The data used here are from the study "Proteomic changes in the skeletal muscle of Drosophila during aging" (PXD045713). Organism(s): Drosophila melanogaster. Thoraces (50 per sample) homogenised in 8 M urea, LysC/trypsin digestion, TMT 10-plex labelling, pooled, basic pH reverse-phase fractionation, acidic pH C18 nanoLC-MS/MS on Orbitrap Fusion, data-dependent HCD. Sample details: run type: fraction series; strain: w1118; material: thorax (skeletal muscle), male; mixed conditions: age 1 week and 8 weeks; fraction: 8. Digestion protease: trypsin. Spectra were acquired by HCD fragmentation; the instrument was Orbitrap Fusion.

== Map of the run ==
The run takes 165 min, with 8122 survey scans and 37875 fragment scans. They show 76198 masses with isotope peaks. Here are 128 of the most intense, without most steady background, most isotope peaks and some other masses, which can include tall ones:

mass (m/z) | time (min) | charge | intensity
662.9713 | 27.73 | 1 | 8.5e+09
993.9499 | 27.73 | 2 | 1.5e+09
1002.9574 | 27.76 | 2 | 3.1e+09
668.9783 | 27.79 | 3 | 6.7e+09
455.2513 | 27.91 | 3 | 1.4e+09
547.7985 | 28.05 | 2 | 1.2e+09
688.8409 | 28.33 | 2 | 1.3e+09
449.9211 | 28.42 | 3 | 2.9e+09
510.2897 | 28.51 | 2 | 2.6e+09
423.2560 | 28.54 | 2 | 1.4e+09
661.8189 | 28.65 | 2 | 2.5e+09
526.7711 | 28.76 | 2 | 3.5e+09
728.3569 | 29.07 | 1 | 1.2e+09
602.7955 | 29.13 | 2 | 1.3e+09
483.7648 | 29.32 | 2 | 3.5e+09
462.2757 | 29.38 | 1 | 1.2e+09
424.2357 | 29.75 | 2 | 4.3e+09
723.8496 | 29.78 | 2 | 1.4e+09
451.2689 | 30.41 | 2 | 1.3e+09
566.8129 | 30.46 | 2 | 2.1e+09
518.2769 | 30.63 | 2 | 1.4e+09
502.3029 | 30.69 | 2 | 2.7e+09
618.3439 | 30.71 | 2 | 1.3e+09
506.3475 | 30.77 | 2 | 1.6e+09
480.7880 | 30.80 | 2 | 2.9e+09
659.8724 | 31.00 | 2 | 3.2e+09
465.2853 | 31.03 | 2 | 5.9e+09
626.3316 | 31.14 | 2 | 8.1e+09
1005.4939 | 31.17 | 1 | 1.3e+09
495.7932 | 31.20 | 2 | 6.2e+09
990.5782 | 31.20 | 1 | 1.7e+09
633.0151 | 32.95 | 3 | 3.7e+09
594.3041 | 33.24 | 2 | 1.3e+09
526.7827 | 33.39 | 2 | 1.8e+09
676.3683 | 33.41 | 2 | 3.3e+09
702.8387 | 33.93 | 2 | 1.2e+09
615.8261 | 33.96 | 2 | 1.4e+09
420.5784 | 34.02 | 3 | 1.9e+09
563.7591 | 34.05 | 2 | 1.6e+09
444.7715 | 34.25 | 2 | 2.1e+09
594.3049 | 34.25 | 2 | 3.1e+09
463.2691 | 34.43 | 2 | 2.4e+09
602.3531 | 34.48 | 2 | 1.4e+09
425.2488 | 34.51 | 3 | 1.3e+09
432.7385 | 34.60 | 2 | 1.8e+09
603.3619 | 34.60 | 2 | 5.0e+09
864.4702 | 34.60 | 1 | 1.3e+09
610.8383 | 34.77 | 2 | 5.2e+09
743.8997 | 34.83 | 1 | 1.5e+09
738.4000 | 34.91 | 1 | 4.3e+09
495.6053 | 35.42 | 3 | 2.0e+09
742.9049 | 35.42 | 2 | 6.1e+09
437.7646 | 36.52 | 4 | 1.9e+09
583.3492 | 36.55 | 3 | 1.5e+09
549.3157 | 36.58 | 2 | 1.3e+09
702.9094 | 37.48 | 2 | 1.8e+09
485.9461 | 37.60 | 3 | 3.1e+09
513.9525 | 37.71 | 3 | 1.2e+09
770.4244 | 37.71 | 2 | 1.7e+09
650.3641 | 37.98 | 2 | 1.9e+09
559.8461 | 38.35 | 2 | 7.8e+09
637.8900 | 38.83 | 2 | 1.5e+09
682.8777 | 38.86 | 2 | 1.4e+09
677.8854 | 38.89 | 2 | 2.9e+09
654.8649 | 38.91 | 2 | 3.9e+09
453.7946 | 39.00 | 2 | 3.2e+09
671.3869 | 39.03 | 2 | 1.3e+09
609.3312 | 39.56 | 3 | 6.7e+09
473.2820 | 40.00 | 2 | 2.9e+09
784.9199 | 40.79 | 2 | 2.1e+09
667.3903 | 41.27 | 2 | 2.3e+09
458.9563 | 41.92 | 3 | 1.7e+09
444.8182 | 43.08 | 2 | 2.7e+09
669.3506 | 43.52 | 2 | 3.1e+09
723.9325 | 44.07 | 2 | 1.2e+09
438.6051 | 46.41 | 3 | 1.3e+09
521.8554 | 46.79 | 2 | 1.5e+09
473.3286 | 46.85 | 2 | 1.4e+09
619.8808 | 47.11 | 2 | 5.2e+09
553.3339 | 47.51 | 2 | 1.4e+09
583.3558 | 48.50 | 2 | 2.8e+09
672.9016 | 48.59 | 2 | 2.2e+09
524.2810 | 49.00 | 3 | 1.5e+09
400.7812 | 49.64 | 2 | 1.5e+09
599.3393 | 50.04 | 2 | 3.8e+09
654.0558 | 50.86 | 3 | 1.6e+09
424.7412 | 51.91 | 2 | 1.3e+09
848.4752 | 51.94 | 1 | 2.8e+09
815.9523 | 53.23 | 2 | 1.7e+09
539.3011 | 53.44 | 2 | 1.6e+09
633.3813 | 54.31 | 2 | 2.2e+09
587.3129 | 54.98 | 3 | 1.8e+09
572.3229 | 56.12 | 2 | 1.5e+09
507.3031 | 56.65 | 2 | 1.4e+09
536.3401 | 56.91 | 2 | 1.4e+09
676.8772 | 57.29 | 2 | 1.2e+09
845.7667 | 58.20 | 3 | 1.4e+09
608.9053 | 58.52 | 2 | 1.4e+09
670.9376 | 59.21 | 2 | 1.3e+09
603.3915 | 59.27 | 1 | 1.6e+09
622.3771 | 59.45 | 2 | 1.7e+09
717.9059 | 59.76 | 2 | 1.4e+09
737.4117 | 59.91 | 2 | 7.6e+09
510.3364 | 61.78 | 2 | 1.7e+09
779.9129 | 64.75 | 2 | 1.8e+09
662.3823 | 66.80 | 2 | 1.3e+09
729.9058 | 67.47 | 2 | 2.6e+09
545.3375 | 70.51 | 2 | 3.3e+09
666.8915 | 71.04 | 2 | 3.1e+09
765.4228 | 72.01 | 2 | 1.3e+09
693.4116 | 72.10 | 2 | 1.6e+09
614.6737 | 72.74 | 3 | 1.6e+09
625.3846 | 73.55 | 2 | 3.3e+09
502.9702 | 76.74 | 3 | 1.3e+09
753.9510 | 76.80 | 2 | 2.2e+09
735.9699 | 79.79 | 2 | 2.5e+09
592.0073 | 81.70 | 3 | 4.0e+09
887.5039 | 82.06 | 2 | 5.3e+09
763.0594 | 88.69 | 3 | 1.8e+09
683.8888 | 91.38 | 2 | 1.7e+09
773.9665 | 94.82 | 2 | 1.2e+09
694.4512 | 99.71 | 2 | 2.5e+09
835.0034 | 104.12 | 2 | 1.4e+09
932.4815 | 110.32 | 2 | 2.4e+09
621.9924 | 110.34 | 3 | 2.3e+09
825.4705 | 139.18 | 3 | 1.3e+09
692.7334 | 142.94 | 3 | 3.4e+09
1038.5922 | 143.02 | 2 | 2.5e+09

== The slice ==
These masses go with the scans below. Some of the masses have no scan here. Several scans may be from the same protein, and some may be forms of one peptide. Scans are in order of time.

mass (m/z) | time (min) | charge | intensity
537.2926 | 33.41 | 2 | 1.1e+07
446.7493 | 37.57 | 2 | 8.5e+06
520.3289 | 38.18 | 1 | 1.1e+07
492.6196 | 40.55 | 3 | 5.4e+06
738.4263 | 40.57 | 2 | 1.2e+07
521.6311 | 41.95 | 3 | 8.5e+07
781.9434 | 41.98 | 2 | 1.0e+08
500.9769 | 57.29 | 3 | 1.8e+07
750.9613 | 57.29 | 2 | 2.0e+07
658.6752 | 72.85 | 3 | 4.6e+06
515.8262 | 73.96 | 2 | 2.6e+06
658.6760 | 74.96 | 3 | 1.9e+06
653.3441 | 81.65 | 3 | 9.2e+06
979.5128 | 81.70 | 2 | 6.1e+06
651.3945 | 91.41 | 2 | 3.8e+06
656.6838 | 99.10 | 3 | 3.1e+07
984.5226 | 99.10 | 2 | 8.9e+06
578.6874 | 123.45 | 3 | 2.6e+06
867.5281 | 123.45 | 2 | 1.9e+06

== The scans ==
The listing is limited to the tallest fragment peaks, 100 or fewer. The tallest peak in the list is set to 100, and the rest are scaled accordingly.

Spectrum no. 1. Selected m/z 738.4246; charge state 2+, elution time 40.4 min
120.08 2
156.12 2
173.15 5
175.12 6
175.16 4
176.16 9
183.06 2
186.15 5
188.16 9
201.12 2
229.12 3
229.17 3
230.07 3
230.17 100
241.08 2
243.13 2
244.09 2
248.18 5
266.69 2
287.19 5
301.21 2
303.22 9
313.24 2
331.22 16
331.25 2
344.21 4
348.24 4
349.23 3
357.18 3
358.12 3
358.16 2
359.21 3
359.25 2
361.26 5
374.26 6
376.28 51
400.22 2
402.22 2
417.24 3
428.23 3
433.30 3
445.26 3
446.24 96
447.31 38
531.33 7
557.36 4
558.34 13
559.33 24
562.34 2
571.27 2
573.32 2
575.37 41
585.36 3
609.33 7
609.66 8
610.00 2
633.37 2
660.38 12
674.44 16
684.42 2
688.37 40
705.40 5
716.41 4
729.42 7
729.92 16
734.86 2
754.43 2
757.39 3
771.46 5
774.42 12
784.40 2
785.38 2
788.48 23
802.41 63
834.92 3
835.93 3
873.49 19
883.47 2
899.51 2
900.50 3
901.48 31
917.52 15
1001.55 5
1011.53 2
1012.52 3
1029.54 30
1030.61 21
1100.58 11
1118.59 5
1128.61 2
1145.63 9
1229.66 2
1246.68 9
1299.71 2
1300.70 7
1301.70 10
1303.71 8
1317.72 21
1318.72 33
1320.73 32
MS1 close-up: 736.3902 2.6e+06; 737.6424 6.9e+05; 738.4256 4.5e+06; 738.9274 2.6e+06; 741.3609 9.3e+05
Likeliest peptide: [+229.1629]-TDLENVQAK[+229.1629]
P(correct): 0.99
From: Dynein heavy chain, cytoplasmic (Dhc64C, P37276)
Peak annotations: internal DL-CO (201.12), internal DL (229.12), whole tag (230.17), internal LE (243.13), internal EN (244.09), a1 (303.22), b1 (331.22), internal LEN (357.18), internal DLE (358.16), y1-NH3 (359.25), y1 (376.28), b2-H2O (428.23), b2 (446.24), y2 (447.31), a3 (531.33), y3-H2O (557.36), y3-NH3 (558.34), b3 (559.33), y8++ (573.32), y3 (575.37), a4 (660.38), y4 (674.44), b4 (688.37), precursor-H2O++ (729.42), precursor-NH3++ (729.92), y5-NH3 (771.46), a5 (774.42), b5-H2O (784.40), b5-NH3 (785.38), y5 (788.48), b5 (802.41), a6 (873.49), b6-H2O (883.47), y6-H2O (899.51), y6-NH3 (900.50), b6 (901.48), y6 (917.52), a7 (1001.55), b7-H2O (1011.53), b7-NH3 (1012.52), b7 (1029.54), y7 (1030.61), b8 (1100.58), y8-NH3 (1128.61), y8 (1145.63)

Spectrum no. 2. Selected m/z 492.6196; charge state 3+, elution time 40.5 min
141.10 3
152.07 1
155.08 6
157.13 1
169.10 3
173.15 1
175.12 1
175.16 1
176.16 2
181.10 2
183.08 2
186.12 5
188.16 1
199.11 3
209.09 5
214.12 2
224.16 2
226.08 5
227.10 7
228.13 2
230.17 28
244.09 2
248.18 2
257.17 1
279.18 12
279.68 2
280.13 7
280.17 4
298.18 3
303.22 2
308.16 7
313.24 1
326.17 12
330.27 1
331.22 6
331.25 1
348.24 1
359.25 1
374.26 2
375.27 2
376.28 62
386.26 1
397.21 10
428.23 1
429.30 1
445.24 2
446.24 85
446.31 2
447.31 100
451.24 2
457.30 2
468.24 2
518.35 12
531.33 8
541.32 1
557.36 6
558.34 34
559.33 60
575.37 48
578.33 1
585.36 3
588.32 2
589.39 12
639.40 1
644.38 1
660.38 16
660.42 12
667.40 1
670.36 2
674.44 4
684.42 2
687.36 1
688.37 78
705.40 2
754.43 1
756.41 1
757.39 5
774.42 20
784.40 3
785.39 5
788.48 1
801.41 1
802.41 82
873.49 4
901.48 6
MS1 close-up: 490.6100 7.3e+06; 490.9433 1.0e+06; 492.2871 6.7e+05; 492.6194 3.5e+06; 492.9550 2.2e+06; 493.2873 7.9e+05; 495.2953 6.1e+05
The same neutral mass as scan 1, at another charge and at about the same time. Shared peaks include scan 1's b4, b5, b6, y1, y2, y3, y4 and y5.
Likeliest peptide: [+229.1629]-TDLENVQAK[+229.1629]
P(correct): 0.99
From: Dynein heavy chain, cytoplasmic (Dhc64C, P37276)
Peak annotations: internal NV-CO (186.12), internal NV (214.12), y2++ (224.16), internal EN-H2O (226.08), internal VQ (228.13), whole tag (230.17), internal EN (244.09), y3-NH3++ (279.68), a1 (303.22), b1 (331.22), y1-NH3 (359.25), y1 (376.28), b2-H2O (428.23), y2-H2O (429.30), b2 (446.24), y2 (447.31), a3 (531.33), b3-H2O (541.32), y3-H2O (557.36), y3-NH3 (558.34), b3 (559.33), y3 (575.37), a4 (660.38), b4-H2O (670.36), y4 (674.44), b4 (688.37), a5 (774.42), b5-H2O (784.40), b5-NH3 (785.39), y5 (788.48), b5 (802.41), a6 (873.49), b6 (901.48)

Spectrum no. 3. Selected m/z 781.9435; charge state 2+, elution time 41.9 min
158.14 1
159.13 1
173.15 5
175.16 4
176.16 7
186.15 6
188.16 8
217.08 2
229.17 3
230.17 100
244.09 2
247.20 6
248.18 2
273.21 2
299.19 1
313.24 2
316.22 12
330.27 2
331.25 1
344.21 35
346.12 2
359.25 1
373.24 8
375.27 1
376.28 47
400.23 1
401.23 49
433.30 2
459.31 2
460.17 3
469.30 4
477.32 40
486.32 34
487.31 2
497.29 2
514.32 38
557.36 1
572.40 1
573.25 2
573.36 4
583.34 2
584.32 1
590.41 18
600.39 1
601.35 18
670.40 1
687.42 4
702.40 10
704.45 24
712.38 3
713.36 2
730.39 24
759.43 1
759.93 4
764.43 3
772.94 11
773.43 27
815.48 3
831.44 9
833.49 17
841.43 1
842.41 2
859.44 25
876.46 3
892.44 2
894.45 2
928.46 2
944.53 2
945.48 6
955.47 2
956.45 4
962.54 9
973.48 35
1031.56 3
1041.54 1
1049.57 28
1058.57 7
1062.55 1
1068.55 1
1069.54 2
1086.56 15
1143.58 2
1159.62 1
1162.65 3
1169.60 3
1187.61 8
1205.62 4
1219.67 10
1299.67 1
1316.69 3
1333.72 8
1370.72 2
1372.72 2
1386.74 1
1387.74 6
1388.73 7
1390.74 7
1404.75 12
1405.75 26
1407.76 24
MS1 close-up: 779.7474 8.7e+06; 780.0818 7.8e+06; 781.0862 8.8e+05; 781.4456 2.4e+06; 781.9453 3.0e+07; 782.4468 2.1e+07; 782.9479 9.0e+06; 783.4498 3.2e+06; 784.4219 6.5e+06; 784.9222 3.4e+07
Likeliest peptide: [+229.1629]-NGISEENLTK[+229.1629]
P(correct): 0.99
From: Protein ROP (Rop, Q07327)
Peak annotations: internal SE (217.08), whole tag (230.17), internal EN (244.09), a1 (316.22), b1 (344.21), internal SEE (346.12), y1-NH3 (359.25), a2 (373.24), y1 (376.28), b2 (401.23), y2-H2O (459.31), internal SEEN (460.17), y2 (477.32), a3 (486.32), b3-NH3 (497.29), b3 (514.32), y3-H2O (572.40), a4 (573.36), b4-H2O (583.34), b4-NH3 (584.32), y3 (590.41), b4 (601.35), y4-NH3 (687.42), a5 (702.40), y4 (704.45), b5-H2O (712.38), b5-NH3 (713.36), b5 (730.39), precursor-H2O++ (772.94), precursor-NH3++ (773.43), y5-H2O (815.48), a6 (831.44), y5 (833.49), b6-H2O (841.43), b6-NH3 (842.41), b6 (859.44), y6-H2O (944.53), a7 (945.48), b7-H2O (955.47), b7-NH3 (956.45), y6 (962.54), b7 (973.48), y7-H2O (1031.56), y7 (1049.57), a8 (1058.57), b8-H2O (1068.55), b8-NH3 (1069.54), b8 (1086.56), a9 (1159.62), y8 (1162.65), b9-H2O (1169.60), b9 (1187.61), y9 (1219.67)

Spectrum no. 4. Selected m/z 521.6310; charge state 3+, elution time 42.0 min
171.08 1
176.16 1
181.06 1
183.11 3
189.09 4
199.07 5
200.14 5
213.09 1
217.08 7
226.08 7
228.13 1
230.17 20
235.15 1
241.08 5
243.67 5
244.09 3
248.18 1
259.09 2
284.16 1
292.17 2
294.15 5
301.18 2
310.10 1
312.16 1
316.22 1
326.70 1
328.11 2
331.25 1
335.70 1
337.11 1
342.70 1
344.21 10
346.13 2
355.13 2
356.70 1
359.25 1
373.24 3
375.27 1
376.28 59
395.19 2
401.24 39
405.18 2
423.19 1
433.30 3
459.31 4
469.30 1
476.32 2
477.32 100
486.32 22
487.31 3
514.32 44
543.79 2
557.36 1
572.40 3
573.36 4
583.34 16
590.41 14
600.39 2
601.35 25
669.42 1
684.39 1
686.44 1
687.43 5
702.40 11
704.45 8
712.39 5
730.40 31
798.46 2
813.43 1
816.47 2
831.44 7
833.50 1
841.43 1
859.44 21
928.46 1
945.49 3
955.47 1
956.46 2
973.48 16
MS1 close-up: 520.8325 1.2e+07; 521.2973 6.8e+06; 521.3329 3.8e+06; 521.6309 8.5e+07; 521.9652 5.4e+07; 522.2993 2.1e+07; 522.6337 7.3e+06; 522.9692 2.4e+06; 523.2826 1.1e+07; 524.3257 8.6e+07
The same neutral mass as scan 3, in a different charge state and at about the same time. The peaks in common include scan 3's b5, b6, b7, y1, y2, y3, y4 and y5.
Likeliest peptide: [+229.1629]-NGISEENLTK[+229.1629]
P(correct): 0.99
From: Protein ROP (Rop, Q07327)
Peak annotations: internal SE-CO (189.09), internal SE-H2O (199.07), internal NL-CO (200.14), internal SE (217.08), internal EN-H2O (226.08), internal NL (228.13), whole tag (230.17), internal EE-H2O (241.08), internal EN (244.09), internal EE (259.09), a1 (316.22), internal SEE-H2O (328.11), b1 (344.21), internal SEE (346.13), y1-NH3 (359.25), a2 (373.24), y1 (376.28), b2 (401.24), y2-H2O (459.31), y2 (477.32), a3 (486.32), b3 (514.32), y3-H2O (572.40), a4 (573.36), b4-H2O (583.34), y3 (590.41), b4 (601.35), y4-H2O (686.44), y4-NH3 (687.43), a5 (702.40), y4 (704.45), b5-H2O (712.39), b5 (730.40), y5-NH3 (816.47), a6 (831.44), y5 (833.50), b6-H2O (841.43), b6 (859.44), a7 (945.49), b7-H2O (955.47), b7-NH3 (956.46), b7 (973.48)

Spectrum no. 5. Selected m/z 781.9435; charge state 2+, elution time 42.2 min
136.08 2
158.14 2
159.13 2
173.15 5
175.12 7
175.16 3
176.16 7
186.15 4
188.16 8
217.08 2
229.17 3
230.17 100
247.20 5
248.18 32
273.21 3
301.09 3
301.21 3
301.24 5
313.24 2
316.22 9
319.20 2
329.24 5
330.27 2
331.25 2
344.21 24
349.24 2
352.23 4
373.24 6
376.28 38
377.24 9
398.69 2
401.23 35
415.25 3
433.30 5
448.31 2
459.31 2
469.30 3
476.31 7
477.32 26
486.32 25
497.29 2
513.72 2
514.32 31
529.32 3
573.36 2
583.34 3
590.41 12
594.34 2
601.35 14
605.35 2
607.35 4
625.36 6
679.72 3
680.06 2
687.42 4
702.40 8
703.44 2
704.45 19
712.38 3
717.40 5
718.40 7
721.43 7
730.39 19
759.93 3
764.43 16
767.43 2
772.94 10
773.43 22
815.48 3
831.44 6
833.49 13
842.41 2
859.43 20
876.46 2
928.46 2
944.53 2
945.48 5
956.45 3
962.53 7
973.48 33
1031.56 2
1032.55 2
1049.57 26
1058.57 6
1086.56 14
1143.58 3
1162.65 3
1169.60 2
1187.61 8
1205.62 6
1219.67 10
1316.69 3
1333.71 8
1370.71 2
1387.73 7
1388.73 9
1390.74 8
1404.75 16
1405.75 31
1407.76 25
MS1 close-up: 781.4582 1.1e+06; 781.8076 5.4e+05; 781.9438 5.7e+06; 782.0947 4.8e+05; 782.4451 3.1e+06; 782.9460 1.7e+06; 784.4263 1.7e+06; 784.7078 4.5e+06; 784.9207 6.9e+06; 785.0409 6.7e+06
Same precursor as scan 3 and at about the same time. Recurring here: that scan's y2, y3, y4, y5, y6, y7, y8 and y9.
Likeliest peptide: [+229.1629]-NGISEENLTK[+229.1629]
P(correct): 0.99
From: Protein ROP (Rop, Q07327)
Peak annotations: internal SE (217.08), whole tag (230.17), a1 (316.22), b1 (344.21), a2 (373.24), y1 (376.28), b2 (401.23), y2-H2O (459.31), y2 (477.32), a3 (486.32), b3-NH3 (497.29), b3 (514.32), a4 (573.36), b4-H2O (583.34), y3 (590.41), b4 (601.35), y4-NH3 (687.42), a5 (702.40), y4 (704.45), b5-H2O (712.38), b5 (730.39), precursor-H2O++ (772.94), precursor-NH3++ (773.43), y5-H2O (815.48), a6 (831.44), y5 (833.49), b6-NH3 (842.41), b6 (859.43), y6-H2O (944.53), a7 (945.48), b7-NH3 (956.45), y6 (962.53), b7 (973.48), y7-H2O (1031.56), y7-NH3 (1032.55), y7 (1049.57), a8 (1058.57), b8 (1086.56), y8 (1162.65), b9-H2O (1169.60), b9 (1187.61), y9 (1219.67)

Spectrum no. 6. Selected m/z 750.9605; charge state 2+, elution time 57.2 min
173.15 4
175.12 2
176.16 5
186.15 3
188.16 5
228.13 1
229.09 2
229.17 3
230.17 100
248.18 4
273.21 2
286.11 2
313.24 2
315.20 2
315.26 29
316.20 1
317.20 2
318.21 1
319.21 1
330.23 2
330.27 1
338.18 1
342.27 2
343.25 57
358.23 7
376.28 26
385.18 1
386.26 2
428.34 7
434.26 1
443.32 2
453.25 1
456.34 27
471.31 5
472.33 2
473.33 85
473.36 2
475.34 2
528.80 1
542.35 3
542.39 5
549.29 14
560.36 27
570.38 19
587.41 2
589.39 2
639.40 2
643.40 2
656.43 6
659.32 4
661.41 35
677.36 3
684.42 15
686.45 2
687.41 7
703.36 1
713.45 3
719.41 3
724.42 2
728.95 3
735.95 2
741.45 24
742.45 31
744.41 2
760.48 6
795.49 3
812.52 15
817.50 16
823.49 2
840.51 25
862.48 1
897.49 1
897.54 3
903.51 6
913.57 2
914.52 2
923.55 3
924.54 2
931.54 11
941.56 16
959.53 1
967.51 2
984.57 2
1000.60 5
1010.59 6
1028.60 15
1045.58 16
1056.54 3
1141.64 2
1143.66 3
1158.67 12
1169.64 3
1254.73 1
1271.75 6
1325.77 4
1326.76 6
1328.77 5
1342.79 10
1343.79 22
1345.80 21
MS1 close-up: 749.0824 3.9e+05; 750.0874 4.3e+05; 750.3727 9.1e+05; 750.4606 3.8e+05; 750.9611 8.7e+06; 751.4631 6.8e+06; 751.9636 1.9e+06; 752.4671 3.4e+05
Likeliest peptide: [+229.1629]-LLNNGVTSPK[+229.1629]
P(correct): 0.99
From: Dynein heavy chain, cytoplasmic (Dhc64C, P37276)
Peak annotations: internal LN (228.13), internal NN (229.09), whole tag (230.17), internal NNG (286.11), a1 (315.26), b1 (343.25), y1 (376.28), internal NNGV (385.18), a2 (428.34), b2 (456.34), y2 (473.33), y3-H2O (542.35), a3 (542.39), y3 (560.36), b3 (570.38), y4-H2O (643.40), a4 (656.43), y4 (661.41), b4 (684.42), a5 (713.45), b5-NH3 (724.42), b5 (741.45), precursor-NH3++ (742.45), y5 (760.48), a6 (812.52), y6 (817.50), b6-NH3 (823.49), b6 (840.51), a7 (913.57), y7-NH3 (914.52), b7-H2O (923.55), b7-NH3 (924.54), y7 (931.54), b7 (941.56), a8 (1000.60), b8-H2O (1010.59), b8 (1028.60), y8 (1045.58), y9-NH3 (1141.64), y9 (1158.67)

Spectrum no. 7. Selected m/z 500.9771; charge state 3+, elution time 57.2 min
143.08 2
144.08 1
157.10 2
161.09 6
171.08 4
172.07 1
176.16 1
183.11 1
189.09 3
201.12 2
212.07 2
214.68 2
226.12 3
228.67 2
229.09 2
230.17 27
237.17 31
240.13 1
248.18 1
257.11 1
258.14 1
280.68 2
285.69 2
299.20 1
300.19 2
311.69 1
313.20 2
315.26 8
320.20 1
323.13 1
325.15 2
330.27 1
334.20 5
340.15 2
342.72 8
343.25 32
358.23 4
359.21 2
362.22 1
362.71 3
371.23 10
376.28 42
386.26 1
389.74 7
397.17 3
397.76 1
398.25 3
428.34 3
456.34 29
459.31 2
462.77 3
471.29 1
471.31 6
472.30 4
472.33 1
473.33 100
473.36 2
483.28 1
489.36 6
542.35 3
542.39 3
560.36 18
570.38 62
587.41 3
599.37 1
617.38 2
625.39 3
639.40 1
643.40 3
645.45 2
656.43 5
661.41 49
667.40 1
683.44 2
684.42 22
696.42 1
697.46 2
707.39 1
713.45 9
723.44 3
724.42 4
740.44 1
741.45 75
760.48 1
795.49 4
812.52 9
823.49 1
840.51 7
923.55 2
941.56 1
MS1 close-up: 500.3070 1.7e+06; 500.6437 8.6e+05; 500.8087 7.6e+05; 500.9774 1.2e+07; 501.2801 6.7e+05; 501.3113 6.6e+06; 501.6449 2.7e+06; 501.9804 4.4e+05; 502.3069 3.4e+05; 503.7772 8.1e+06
The same neutral mass as scan 6, at another charge and at about the same time. The peaks in common include that scan's b5, b6, b7, y1, y2, y3, y4 and y5.
Likeliest peptide: [+229.1629]-LLNNGVTSPK[+229.1629]
P(correct): 0.99
From: Dynein heavy chain, cytoplasmic (Dhc64C, P37276)
Peak annotations: internal NG-CO (144.08), internal GV (157.10), internal TS-CO (161.09), internal TS-H2O (171.08), internal NG (172.07), internal VT-H2O (183.11), internal TS (189.09), internal VT (201.12), internal NN (229.09), whole tag (230.17), y2++ (237.17), internal GVT-H2O (240.13), internal GVT (258.14), y3++ (280.68), a1 (315.26), b1 (343.25), y1 (376.28), a2 (428.34), b2 (456.34), y2 (473.33), y3-H2O (542.35), a3 (542.39), y3 (560.36), b3 (570.38), y4-H2O (643.40), a4 (656.43), y4 (661.41), b4-NH3 (667.40), b4 (684.42), a5 (713.45), b5-H2O (723.44), b5-NH3 (724.42), b5 (741.45), y5 (760.48), a6 (812.52), b6-NH3 (823.49), b6 (840.51), b7-H2O (923.55), b7 (941.56)

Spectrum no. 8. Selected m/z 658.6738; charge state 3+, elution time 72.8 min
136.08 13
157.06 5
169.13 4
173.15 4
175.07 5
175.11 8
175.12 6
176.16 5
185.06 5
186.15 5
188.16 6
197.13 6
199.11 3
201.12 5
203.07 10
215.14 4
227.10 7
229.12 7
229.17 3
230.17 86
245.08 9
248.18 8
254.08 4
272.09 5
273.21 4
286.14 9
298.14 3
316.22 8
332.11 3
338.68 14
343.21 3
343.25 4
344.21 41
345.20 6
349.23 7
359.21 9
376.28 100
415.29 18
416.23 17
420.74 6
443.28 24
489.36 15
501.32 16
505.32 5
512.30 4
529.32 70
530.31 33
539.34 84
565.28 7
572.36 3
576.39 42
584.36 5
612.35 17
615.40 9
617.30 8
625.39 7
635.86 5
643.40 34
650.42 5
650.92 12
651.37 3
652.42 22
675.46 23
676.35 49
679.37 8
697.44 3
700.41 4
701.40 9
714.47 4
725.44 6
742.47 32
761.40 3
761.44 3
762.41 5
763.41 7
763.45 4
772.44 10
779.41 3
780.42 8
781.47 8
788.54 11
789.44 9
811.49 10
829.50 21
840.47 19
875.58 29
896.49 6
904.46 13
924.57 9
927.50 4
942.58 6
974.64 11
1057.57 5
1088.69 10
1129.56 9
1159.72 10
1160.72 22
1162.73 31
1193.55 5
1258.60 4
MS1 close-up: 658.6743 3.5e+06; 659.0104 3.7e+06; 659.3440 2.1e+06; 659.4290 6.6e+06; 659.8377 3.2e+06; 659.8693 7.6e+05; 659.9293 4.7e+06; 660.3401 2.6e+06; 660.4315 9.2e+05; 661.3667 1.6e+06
Likeliest peptide: [+229.1629]-EGLM[+15.9949]LDSSDELYK[+229.1629]
P(correct): 0.99
From: Dynein heavy chain, cytoplasmic (Dhc64C, P37276)
Peak annotations: imm Y (136.08), whole tag (230.17), internal SDE (332.11), b1 (359.21), y1 (376.28), b2 (416.23), a3 (501.32), b3 (529.32), y2 (539.34), b4-CH4SO (612.35), y3 (652.42), b4 (676.35), b5-CH4SO (725.44), a5 (761.44), y4-H2O (763.45), y4 (781.47), b5 (789.44), b6-CH4SO (840.47), y5 (896.49), b6 (904.46), b7-CH4SO (927.50), b9-CH4SO (1129.56), b9 (1193.55), b10-CH4SO (1258.60)

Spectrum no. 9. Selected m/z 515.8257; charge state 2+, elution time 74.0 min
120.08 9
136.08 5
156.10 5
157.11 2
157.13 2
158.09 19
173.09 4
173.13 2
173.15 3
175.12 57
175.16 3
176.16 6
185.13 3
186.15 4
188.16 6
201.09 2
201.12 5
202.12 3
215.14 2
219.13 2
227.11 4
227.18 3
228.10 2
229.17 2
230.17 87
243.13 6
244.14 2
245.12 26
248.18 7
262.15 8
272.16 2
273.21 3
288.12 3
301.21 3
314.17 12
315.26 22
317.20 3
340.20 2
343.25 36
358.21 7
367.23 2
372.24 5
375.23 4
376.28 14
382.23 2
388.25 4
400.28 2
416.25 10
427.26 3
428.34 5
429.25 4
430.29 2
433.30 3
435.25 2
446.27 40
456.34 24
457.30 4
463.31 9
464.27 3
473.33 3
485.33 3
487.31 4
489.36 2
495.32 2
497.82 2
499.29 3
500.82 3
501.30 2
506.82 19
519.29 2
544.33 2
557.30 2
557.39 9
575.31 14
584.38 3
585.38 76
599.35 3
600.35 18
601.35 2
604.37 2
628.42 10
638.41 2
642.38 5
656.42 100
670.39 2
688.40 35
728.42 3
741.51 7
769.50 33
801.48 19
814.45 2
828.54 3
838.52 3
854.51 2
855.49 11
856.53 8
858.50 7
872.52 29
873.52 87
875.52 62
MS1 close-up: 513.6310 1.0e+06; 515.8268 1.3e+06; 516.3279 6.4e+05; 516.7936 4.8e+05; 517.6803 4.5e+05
Likeliest peptide: [+229.1629]-LIEAISR
P(correct): 0.65
Other contenders: [+229.1629]-LLEALSR 0.25
The I/L forms fit the peaks equally well.
From: Dynein heavy chain, cytoplasmic (Dhc64C, P37276)
Peak annotations for the first candidate: y1-H2O (157.11), internal AI-CO (157.13), y1-NH3 (158.09), internal EA-CO (173.09), internal IS-CO (173.13), y1 (175.12), internal AI (185.13), internal EA (201.09), internal IS (201.12), internal IE-CO (215.14), whole tag (230.17), internal IE (243.13), y2-H2O (244.14), y2-NH3 (245.12), y2 (262.15), internal AIS (272.16), internal IEA (314.17), a1 (315.26), b1 (343.25), y3-NH3 (358.21), y3 (375.23), internal IEAI (427.26), a2 (428.34), y4-NH3 (429.25), y4 (446.27), b2 (456.34), precursor-H2O++ (506.82), y5-H2O (557.30), a3 (557.39), y5 (575.31), b3 (585.38), a4 (628.42), b4-H2O (638.41), b4 (656.42), y6-H2O (670.39), y6 (688.40), a5 (741.51), b5 (769.50), a6 (828.54), b6-H2O (838.52), b6 (856.53)

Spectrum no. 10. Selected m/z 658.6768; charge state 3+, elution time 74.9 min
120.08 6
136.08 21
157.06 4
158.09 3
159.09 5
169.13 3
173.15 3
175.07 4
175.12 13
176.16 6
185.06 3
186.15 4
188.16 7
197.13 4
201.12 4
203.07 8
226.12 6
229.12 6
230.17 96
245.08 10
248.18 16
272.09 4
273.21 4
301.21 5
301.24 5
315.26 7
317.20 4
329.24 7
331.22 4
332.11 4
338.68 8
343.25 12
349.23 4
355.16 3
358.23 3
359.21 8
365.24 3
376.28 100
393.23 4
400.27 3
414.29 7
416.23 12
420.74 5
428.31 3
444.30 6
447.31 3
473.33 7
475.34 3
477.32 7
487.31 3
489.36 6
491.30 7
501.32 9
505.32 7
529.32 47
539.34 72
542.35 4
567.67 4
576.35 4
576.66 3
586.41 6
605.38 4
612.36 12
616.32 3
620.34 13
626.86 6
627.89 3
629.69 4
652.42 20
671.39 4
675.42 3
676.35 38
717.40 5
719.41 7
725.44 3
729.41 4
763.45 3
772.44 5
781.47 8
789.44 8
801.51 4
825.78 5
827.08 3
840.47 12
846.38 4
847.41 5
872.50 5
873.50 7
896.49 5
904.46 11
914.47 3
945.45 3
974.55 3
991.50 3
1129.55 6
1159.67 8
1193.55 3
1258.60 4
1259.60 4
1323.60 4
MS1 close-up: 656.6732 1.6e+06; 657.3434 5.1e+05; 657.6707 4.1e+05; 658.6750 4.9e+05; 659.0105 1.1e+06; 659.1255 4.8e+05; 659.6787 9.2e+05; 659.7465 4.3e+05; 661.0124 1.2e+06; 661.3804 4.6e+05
The same precursor as scan 8, but 2 min later. Shared peaks include that scan's b5, b6, b9, y1, y2, y3, y4 and y5.
Likeliest peptide: [+229.1629]-EGLM[+15.9949]LDSSDELYK[+229.1629]
P(correct): 0.99
From: Dynein heavy chain, cytoplasmic (Dhc64C, P37276)
Peak annotations: imm Y (136.08), internal SS-H2O (157.06), internal SS (175.07), internal DS-H2O (185.06), internal LD-CO (201.12), internal DS (203.07), internal LD (229.12), whole tag (230.17), internal DE (245.08), a1 (331.22), internal SDE (332.11), b1 (359.21), y1 (376.28), b2 (416.23), a3 (501.32), b3 (529.32), y2 (539.34), b4-CH4SO (612.36), y3 (652.42), b4 (676.35), b5-CH4SO (725.44), y4-H2O (763.45), y4 (781.47), b5 (789.44), b6-CH4SO (840.47), y5 (896.49), b6 (904.46), b7 (991.50), b9-CH4SO (1129.55), b9 (1193.55), b10-CH4SO (1258.60), b10-CH4SO iso1 (1259.60)

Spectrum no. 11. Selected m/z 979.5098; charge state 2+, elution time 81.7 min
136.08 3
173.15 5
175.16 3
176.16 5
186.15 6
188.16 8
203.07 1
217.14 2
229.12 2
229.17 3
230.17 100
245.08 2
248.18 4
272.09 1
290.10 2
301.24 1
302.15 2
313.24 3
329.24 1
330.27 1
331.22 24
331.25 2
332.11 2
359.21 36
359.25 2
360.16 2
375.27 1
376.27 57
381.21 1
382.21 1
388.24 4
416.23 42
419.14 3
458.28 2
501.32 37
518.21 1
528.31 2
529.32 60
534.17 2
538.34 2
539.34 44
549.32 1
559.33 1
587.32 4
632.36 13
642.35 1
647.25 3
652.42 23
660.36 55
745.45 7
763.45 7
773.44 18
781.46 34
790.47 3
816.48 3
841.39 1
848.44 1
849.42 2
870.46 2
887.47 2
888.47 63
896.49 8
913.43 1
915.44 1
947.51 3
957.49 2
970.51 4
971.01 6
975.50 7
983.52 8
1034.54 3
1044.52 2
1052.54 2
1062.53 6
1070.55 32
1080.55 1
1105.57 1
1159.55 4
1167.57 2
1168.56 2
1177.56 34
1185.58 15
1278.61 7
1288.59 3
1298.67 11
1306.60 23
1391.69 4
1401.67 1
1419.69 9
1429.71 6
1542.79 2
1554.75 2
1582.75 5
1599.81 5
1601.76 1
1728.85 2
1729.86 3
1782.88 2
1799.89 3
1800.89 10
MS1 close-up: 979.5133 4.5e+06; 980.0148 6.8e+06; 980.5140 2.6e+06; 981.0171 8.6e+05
Compared with scan 8, the neutral mass is about 15.99 Da lighter. The peaks in common include scan 8's b1, b2, b3, y1, y2, y3, y4 and y5. Moved by the same mass: that scan's b4 to 660.36, b5 to 773.44, b6 to 888.47, b9 to 1177.56.
Likeliest peptide: [+229.1629]-EGLMLDSSDELYK[+229.1629]
P(correct): 0.99
From: Dynein heavy chain, cytoplasmic (Dhc64C, P37276)
Peak annotations: imm Y (136.08), internal DS (203.07), internal LD (229.12), whole tag (230.17), internal DE (245.08), internal DSS-H2O (272.09), internal DSS (290.10), internal GLM (302.15), a1 (331.22), internal SDE (332.11), b1 (359.21), y1-NH3 (359.25), internal MLD (360.16), y1 (376.27), a2 (388.24), b2 (416.23), internal SSDE (419.14), a3 (501.32), b3 (529.32), y2 (539.34), a4 (632.36), b4-H2O (642.35), y3 (652.42), b4 (660.36), a5 (745.45), y4-H2O (763.45), b5 (773.44), y4 (781.46), b6-H2O (870.46), b6 (888.47), y5 (896.49), a7 (947.51), b7-H2O (957.49), precursor-H2O++ (970.51), precursor-H2O++ iso1 (971.01), b7 (975.50), y6 (983.52), a8 (1034.54), b8-H2O (1044.52), y7-H2O (1052.54), b8 (1062.53), y7 (1070.55), b9-H2O (1159.55), y8-H2O (1167.57), y8-NH3 (1168.56), b9 (1177.56), y8 (1185.58), a10 (1278.61), b10-H2O (1288.59), y9 (1298.67), b10 (1306.60), a11 (1391.69), b11-H2O (1401.67), b11 (1419.69), y10 (1429.71), y11 (1542.79), a12 (1554.75), b12 (1582.75), y12 (1599.81)

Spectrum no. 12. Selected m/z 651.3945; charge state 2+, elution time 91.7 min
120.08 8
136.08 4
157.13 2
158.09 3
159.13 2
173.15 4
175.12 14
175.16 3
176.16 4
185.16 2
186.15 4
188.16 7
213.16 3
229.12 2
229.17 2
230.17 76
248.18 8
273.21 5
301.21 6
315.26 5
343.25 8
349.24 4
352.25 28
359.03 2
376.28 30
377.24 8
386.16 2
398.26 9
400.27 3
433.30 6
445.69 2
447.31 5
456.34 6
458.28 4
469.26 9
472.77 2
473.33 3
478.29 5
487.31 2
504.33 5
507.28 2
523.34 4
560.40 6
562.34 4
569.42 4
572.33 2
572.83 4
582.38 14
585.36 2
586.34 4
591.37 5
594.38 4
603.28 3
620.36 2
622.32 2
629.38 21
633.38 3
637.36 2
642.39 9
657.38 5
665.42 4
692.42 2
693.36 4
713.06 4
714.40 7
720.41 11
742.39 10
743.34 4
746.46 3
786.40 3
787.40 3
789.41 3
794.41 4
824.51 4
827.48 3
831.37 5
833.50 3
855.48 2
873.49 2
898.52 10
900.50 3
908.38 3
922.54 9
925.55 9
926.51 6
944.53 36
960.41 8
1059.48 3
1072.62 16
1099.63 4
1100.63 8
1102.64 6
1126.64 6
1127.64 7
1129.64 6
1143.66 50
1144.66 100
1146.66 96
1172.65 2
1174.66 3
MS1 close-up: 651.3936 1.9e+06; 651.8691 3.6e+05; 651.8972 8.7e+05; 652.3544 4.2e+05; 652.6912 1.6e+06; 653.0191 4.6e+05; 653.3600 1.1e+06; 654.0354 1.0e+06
Likeliest peptide: [+229.1629]-FTITAYK[+229.1629]
P(correct): 0.45
Other contenders: [+229.1629]-FTITYAK[+229.1629] 0.05; anything else 0.50
Two adjacent residues could be the other way round.
From: Uncharacterized protein, isoform B (Dmel\CG31601, Q8IMF0), if the peptide is right
Peak annotations for the first candidate: imm F (120.08), imm Y (136.08), whole tag (230.17), a1 (349.24), y1 (376.28), b1 (377.24), b2 (478.29), b3 (591.37), precursor-H2O++ (642.39), b4 (692.42), y5 (824.51), a6 (898.52), y6 (925.55), b6 (926.51)

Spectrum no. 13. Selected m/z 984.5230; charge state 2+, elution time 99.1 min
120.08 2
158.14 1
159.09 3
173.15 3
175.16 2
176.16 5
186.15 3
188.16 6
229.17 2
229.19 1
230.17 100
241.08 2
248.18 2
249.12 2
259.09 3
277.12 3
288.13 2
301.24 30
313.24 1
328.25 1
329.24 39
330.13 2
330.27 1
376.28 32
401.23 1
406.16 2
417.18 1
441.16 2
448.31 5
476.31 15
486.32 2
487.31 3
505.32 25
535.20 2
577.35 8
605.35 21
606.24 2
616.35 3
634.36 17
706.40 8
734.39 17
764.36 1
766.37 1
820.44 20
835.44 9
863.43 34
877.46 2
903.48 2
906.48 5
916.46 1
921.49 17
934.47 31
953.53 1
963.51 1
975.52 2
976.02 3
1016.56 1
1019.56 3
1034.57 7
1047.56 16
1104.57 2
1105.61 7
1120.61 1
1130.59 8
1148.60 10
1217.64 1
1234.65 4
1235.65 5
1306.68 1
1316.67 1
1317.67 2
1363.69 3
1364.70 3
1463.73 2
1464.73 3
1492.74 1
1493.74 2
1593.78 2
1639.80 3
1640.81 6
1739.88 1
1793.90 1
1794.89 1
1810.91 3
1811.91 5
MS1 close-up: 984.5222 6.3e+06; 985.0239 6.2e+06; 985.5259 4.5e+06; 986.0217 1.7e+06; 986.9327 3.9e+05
Likeliest peptide: [+229.1629]-VFEEEALTWEEK[+229.1629]
P(correct): 0.99
From: Dynein heavy chain, cytoplasmic (Dhc64C, P37276)
Peak annotations: imm F (120.08), imm W (159.09), whole tag (230.17), internal EE-H2O (241.08), internal FE-CO (249.12), internal EE (259.09), internal FE (277.12), internal TW (288.13), a1 (301.24), b1 (329.24), internal EEA (330.13), y1 (376.28), internal FEE (406.16), internal TWE (417.18), a2 (448.31), b2 (476.31), y2-H2O (487.31), y2 (505.32), internal FEEE (535.20), a3 (577.35), b3 (605.35), y3-H2O (616.35), y3 (634.36), a4 (706.40), b4 (734.39), y4 (820.44), a5 (835.44), b5 (863.43), y5-H2O (903.48), a6 (906.48), b6-H2O (916.46), y5 (921.49), b6 (934.47), precursor-H2O++ (975.52), precursor-H2O++ iso1 (976.02), y6-H2O (1016.56), a7 (1019.56), y6 (1034.57), b7 (1047.56), y7 (1105.61), a8 (1120.61), b8-H2O (1130.59), b8 (1148.60), y8 (1234.65), y8 iso1 (1235.65), b9-H2O (1316.67), b9-H2O iso1 (1317.67), y9 (1363.69), y9 iso1 (1364.70), b10 (1463.73), b10 iso1 (1464.73), y10 (1492.74), y10 iso1 (1493.74), y11 (1639.80), y11 iso1 (1640.81)

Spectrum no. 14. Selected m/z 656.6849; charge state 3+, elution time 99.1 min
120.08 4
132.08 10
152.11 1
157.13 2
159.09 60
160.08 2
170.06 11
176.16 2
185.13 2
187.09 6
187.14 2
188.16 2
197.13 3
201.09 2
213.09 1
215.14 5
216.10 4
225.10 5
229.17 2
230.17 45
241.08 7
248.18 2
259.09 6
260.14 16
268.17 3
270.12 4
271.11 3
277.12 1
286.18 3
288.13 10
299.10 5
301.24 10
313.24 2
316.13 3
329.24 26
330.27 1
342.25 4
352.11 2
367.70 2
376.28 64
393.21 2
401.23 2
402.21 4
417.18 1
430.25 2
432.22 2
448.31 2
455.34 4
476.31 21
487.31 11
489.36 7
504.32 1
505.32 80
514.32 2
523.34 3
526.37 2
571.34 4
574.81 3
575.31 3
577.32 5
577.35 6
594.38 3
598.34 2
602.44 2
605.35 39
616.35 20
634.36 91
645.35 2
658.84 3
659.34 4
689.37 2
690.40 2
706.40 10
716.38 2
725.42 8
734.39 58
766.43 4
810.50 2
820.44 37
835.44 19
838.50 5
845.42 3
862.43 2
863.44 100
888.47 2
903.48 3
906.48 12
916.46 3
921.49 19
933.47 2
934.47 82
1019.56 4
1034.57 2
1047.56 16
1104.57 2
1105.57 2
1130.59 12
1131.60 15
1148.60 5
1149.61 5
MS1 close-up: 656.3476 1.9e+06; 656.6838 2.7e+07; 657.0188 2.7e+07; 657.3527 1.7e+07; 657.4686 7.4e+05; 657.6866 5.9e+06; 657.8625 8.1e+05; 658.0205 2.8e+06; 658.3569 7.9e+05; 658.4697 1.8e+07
Same neutral mass as scan 13, at another charge and at about the same time. Shared peaks include scan 13's b7, b8, y1, y2, y3, y4, y5 and y6.
Likeliest peptide: [+229.1629]-VFEEEALTWEEK[+229.1629]
P(correct): 0.99
From: Dynein heavy chain, cytoplasmic (Dhc64C, P37276)
Peak annotations: imm F (120.08), internal AL-CO (157.13), imm W (159.09), internal AL (185.13), internal LT-CO (187.14), internal LT-H2O (197.13), internal EA (201.09), internal LT (215.14), whole tag (230.17), internal EE-H2O (241.08), internal EE (259.09), internal TW-CO (260.14), internal ALT-H2O (268.17), internal TW-H2O (270.12), internal FE (277.12), internal ALT (286.18), internal TW (288.13), a1 (301.24), internal WE (316.13), b1 (329.24), y1 (376.28), y4-NH3++ (402.21), internal TWE (417.18), a2 (448.31), b2 (476.31), y2-H2O (487.31), y2 (505.32), a3 (577.35), b3 (605.35), y3-H2O (616.35), y3 (634.36), a4 (706.40), b4-H2O (716.38), b4 (734.39), y4 (820.44), a5 (835.44), b5-H2O (845.42), b5 (863.44), y5-H2O (903.48), a6 (906.48), b6-H2O (916.46), y5 (921.49), b6 (934.47), a7 (1019.56), y6 (1034.57), b7 (1047.56), b8-H2O (1130.59), b8-H2O iso1 (1131.60), b8 (1148.60), b8 iso1 (1149.61)

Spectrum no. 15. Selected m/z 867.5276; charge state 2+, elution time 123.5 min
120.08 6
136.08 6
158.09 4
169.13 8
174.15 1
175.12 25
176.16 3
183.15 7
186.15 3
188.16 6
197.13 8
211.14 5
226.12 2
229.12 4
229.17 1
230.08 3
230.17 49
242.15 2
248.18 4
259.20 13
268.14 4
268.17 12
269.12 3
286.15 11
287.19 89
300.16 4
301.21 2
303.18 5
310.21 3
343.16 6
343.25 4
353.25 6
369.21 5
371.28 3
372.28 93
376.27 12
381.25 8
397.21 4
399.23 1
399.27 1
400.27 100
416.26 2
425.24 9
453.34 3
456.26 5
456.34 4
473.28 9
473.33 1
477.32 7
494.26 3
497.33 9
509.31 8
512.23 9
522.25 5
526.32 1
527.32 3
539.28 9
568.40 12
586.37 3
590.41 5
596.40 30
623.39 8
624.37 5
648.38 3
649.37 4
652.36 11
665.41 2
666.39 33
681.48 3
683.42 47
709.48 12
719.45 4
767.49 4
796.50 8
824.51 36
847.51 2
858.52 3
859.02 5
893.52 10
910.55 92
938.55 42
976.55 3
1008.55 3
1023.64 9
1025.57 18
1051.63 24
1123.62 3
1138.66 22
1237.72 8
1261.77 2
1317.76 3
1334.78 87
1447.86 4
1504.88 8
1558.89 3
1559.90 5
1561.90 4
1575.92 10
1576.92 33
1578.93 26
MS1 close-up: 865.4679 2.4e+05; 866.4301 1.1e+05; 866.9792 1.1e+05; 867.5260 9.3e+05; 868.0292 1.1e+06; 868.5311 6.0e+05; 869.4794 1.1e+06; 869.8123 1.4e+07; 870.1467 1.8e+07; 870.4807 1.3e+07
Likeliest peptide: [+229.1629]-GLPVLDNIPLGLQR
P(correct): 0.99
From: RAW (raw, Q9NJ08)
Peak annotations: y1-NH3 (158.09), internal PV-CO (169.13), y1 (175.12), internal LP-CO (183.15), internal PV (197.13), internal LP (211.14), internal LD (229.12), internal DN (230.08), whole tag (230.17), internal LQ (242.15), a1 (259.20), internal PLG (268.17), y2-NH3 (286.15), b1 (287.19), y2 (303.18), internal LPV (310.21), internal LDN (343.16), a2 (372.28), internal IPLG (381.25), y3-NH3 (399.23), b2 (400.27), y3 (416.26), internal PVLD (425.24), y4-NH3 (456.26), y4 (473.28), b3 (497.33), internal PLGLQ (509.31), internal PVLDN (539.28), a4 (568.40), y5 (586.37), b4 (596.40), internal PVLDNI (652.36), y6-NH3 (666.39), a5 (681.48), y6 (683.42), b5 (709.48), y7 (796.50), b6 (824.51), precursor-H2O++ (858.52), precursor-NH3++ (859.02), y8-NH3 (893.52), y8 (910.55), b7 (938.55), y9-NH3 (1008.55), a8 (1023.64), y9 (1025.57), b8 (1051.63), y10 (1138.66), y11 (1237.72), b10 (1261.77), y12-NH3 (1317.76), y12 (1334.78), y13 (1447.86)

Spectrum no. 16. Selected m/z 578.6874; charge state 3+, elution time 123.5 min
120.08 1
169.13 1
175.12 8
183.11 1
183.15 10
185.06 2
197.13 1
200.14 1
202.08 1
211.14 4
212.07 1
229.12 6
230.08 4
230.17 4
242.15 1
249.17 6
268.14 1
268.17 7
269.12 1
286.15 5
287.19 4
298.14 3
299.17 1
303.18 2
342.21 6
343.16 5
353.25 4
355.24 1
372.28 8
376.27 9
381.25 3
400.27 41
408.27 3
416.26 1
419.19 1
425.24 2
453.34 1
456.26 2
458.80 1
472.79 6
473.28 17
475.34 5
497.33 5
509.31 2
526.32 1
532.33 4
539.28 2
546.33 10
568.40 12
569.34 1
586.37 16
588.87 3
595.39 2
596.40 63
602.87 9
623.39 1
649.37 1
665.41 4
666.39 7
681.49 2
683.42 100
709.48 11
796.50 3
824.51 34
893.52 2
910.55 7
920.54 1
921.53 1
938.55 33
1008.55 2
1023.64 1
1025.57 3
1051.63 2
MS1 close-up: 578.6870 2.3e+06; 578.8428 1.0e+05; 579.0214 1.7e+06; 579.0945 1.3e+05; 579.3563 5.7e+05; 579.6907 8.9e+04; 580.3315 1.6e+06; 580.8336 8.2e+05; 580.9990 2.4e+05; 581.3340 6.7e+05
The same neutral mass as scan 15, at another charge and at about the same time. The peaks in common include scan 15's y2, y3, y4, y5, y6, y7, y8 and y9.
Likeliest peptide: [+229.1629]-GLPVLDNIPLGLQR
P(correct): 0.99
From: RAW (raw, Q9NJ08)
Peak annotations: internal PV-CO (169.13), y1 (175.12), internal LP-CO (183.15), internal PV (197.13), internal DN-CO (202.08), internal LP (211.14), internal LD (229.12), internal DN (230.08), whole tag (230.17), internal LQ (242.15), internal PLG (268.17), y2-NH3 (286.15), b1 (287.19), internal GLQ (299.17), y2 (303.18), y6++ (342.21), internal LDN (343.16), a2 (372.28), internal IPLG (381.25), b2 (400.27), y3 (416.26), internal PVLD (425.24), y4-NH3 (456.26), y4 (473.28), b3 (497.33), internal PLGLQ (509.31), internal PVLDN (539.28), a4 (568.40), y5-NH3 (569.34), y5 (586.37), b4 (596.40), y6-NH3 (666.39), a5 (681.49), y6 (683.42), b5 (709.48), y7 (796.50), b6 (824.51), y8-NH3 (893.52), y8 (910.55), b7-H2O (920.54), b7-NH3 (921.53), b7 (938.55), y9-NH3 (1008.55), a8 (1023.64), y9 (1025.57), b8 (1051.63)

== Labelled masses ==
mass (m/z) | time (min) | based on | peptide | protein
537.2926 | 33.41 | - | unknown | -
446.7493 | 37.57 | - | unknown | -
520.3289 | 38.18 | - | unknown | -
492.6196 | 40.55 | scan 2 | [+229.1629]-TDLENVQAK[+229.1629] | Dhc64C
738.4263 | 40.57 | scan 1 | [+229.1629]-TDLENVQAK[+229.1629] | Dhc64C
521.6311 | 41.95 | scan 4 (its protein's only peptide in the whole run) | [+229.1629]-NGISEENLTK[+229.1629] | Rop (rests on one peptide)
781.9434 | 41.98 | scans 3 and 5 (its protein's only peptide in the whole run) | [+229.1629]-NGISEENLTK[+229.1629] | Rop (rests on one peptide)
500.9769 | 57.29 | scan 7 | [+229.1629]-LLNNGVTSPK[+229.1629] | Dhc64C
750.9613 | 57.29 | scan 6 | [+229.1629]-LLNNGVTSPK[+229.1629] | Dhc64C
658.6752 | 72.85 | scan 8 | [+229.1629]-EGLM[+15.9949]LDSSDELYK[+229.1629] | Dhc64C
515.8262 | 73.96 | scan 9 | [+229.1629]-LIEAISR (I or L uncertain) | Dhc64C
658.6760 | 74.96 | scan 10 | [+229.1629]-EGLM[+15.9949]LDSSDELYK[+229.1629] | Dhc64C
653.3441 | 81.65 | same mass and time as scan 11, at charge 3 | [+229.1629]-EGLMLDSSDELYK[+229.1629] | Dhc64C
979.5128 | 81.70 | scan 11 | [+229.1629]-EGLMLDSSDELYK[+229.1629] | Dhc64C
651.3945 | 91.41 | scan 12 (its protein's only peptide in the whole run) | [+229.1629]-FTITAYK[+229.1629] (only a guess) | Uncharacterized protein, isoform B (Q8IMF0), if the peptide is right (rests on one peptide)
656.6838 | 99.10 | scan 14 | [+229.1629]-VFEEEALTWEEK[+229.1629] | Dhc64C
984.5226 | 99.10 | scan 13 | [+229.1629]-VFEEEALTWEEK[+229.1629] | Dhc64C
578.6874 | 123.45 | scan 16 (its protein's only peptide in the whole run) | [+229.1629]-GLPVLDNIPLGLQR | raw (rests on one peptide)
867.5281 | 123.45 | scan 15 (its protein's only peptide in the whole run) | [+229.1629]-GLPVLDNIPLGLQR | raw (rests on one peptide)

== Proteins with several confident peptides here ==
- Scans 1, 2, 6, 7, 8, 9, 10, 11, 13 and 14: 5 peptides of Dynein heavy chain, cytoplasmic (Dhc64C, P37276). These scans cover residues 380-386, 1505-1516, 1814-1823, 3025-3037 and 3449-3457 of its 4639 residues.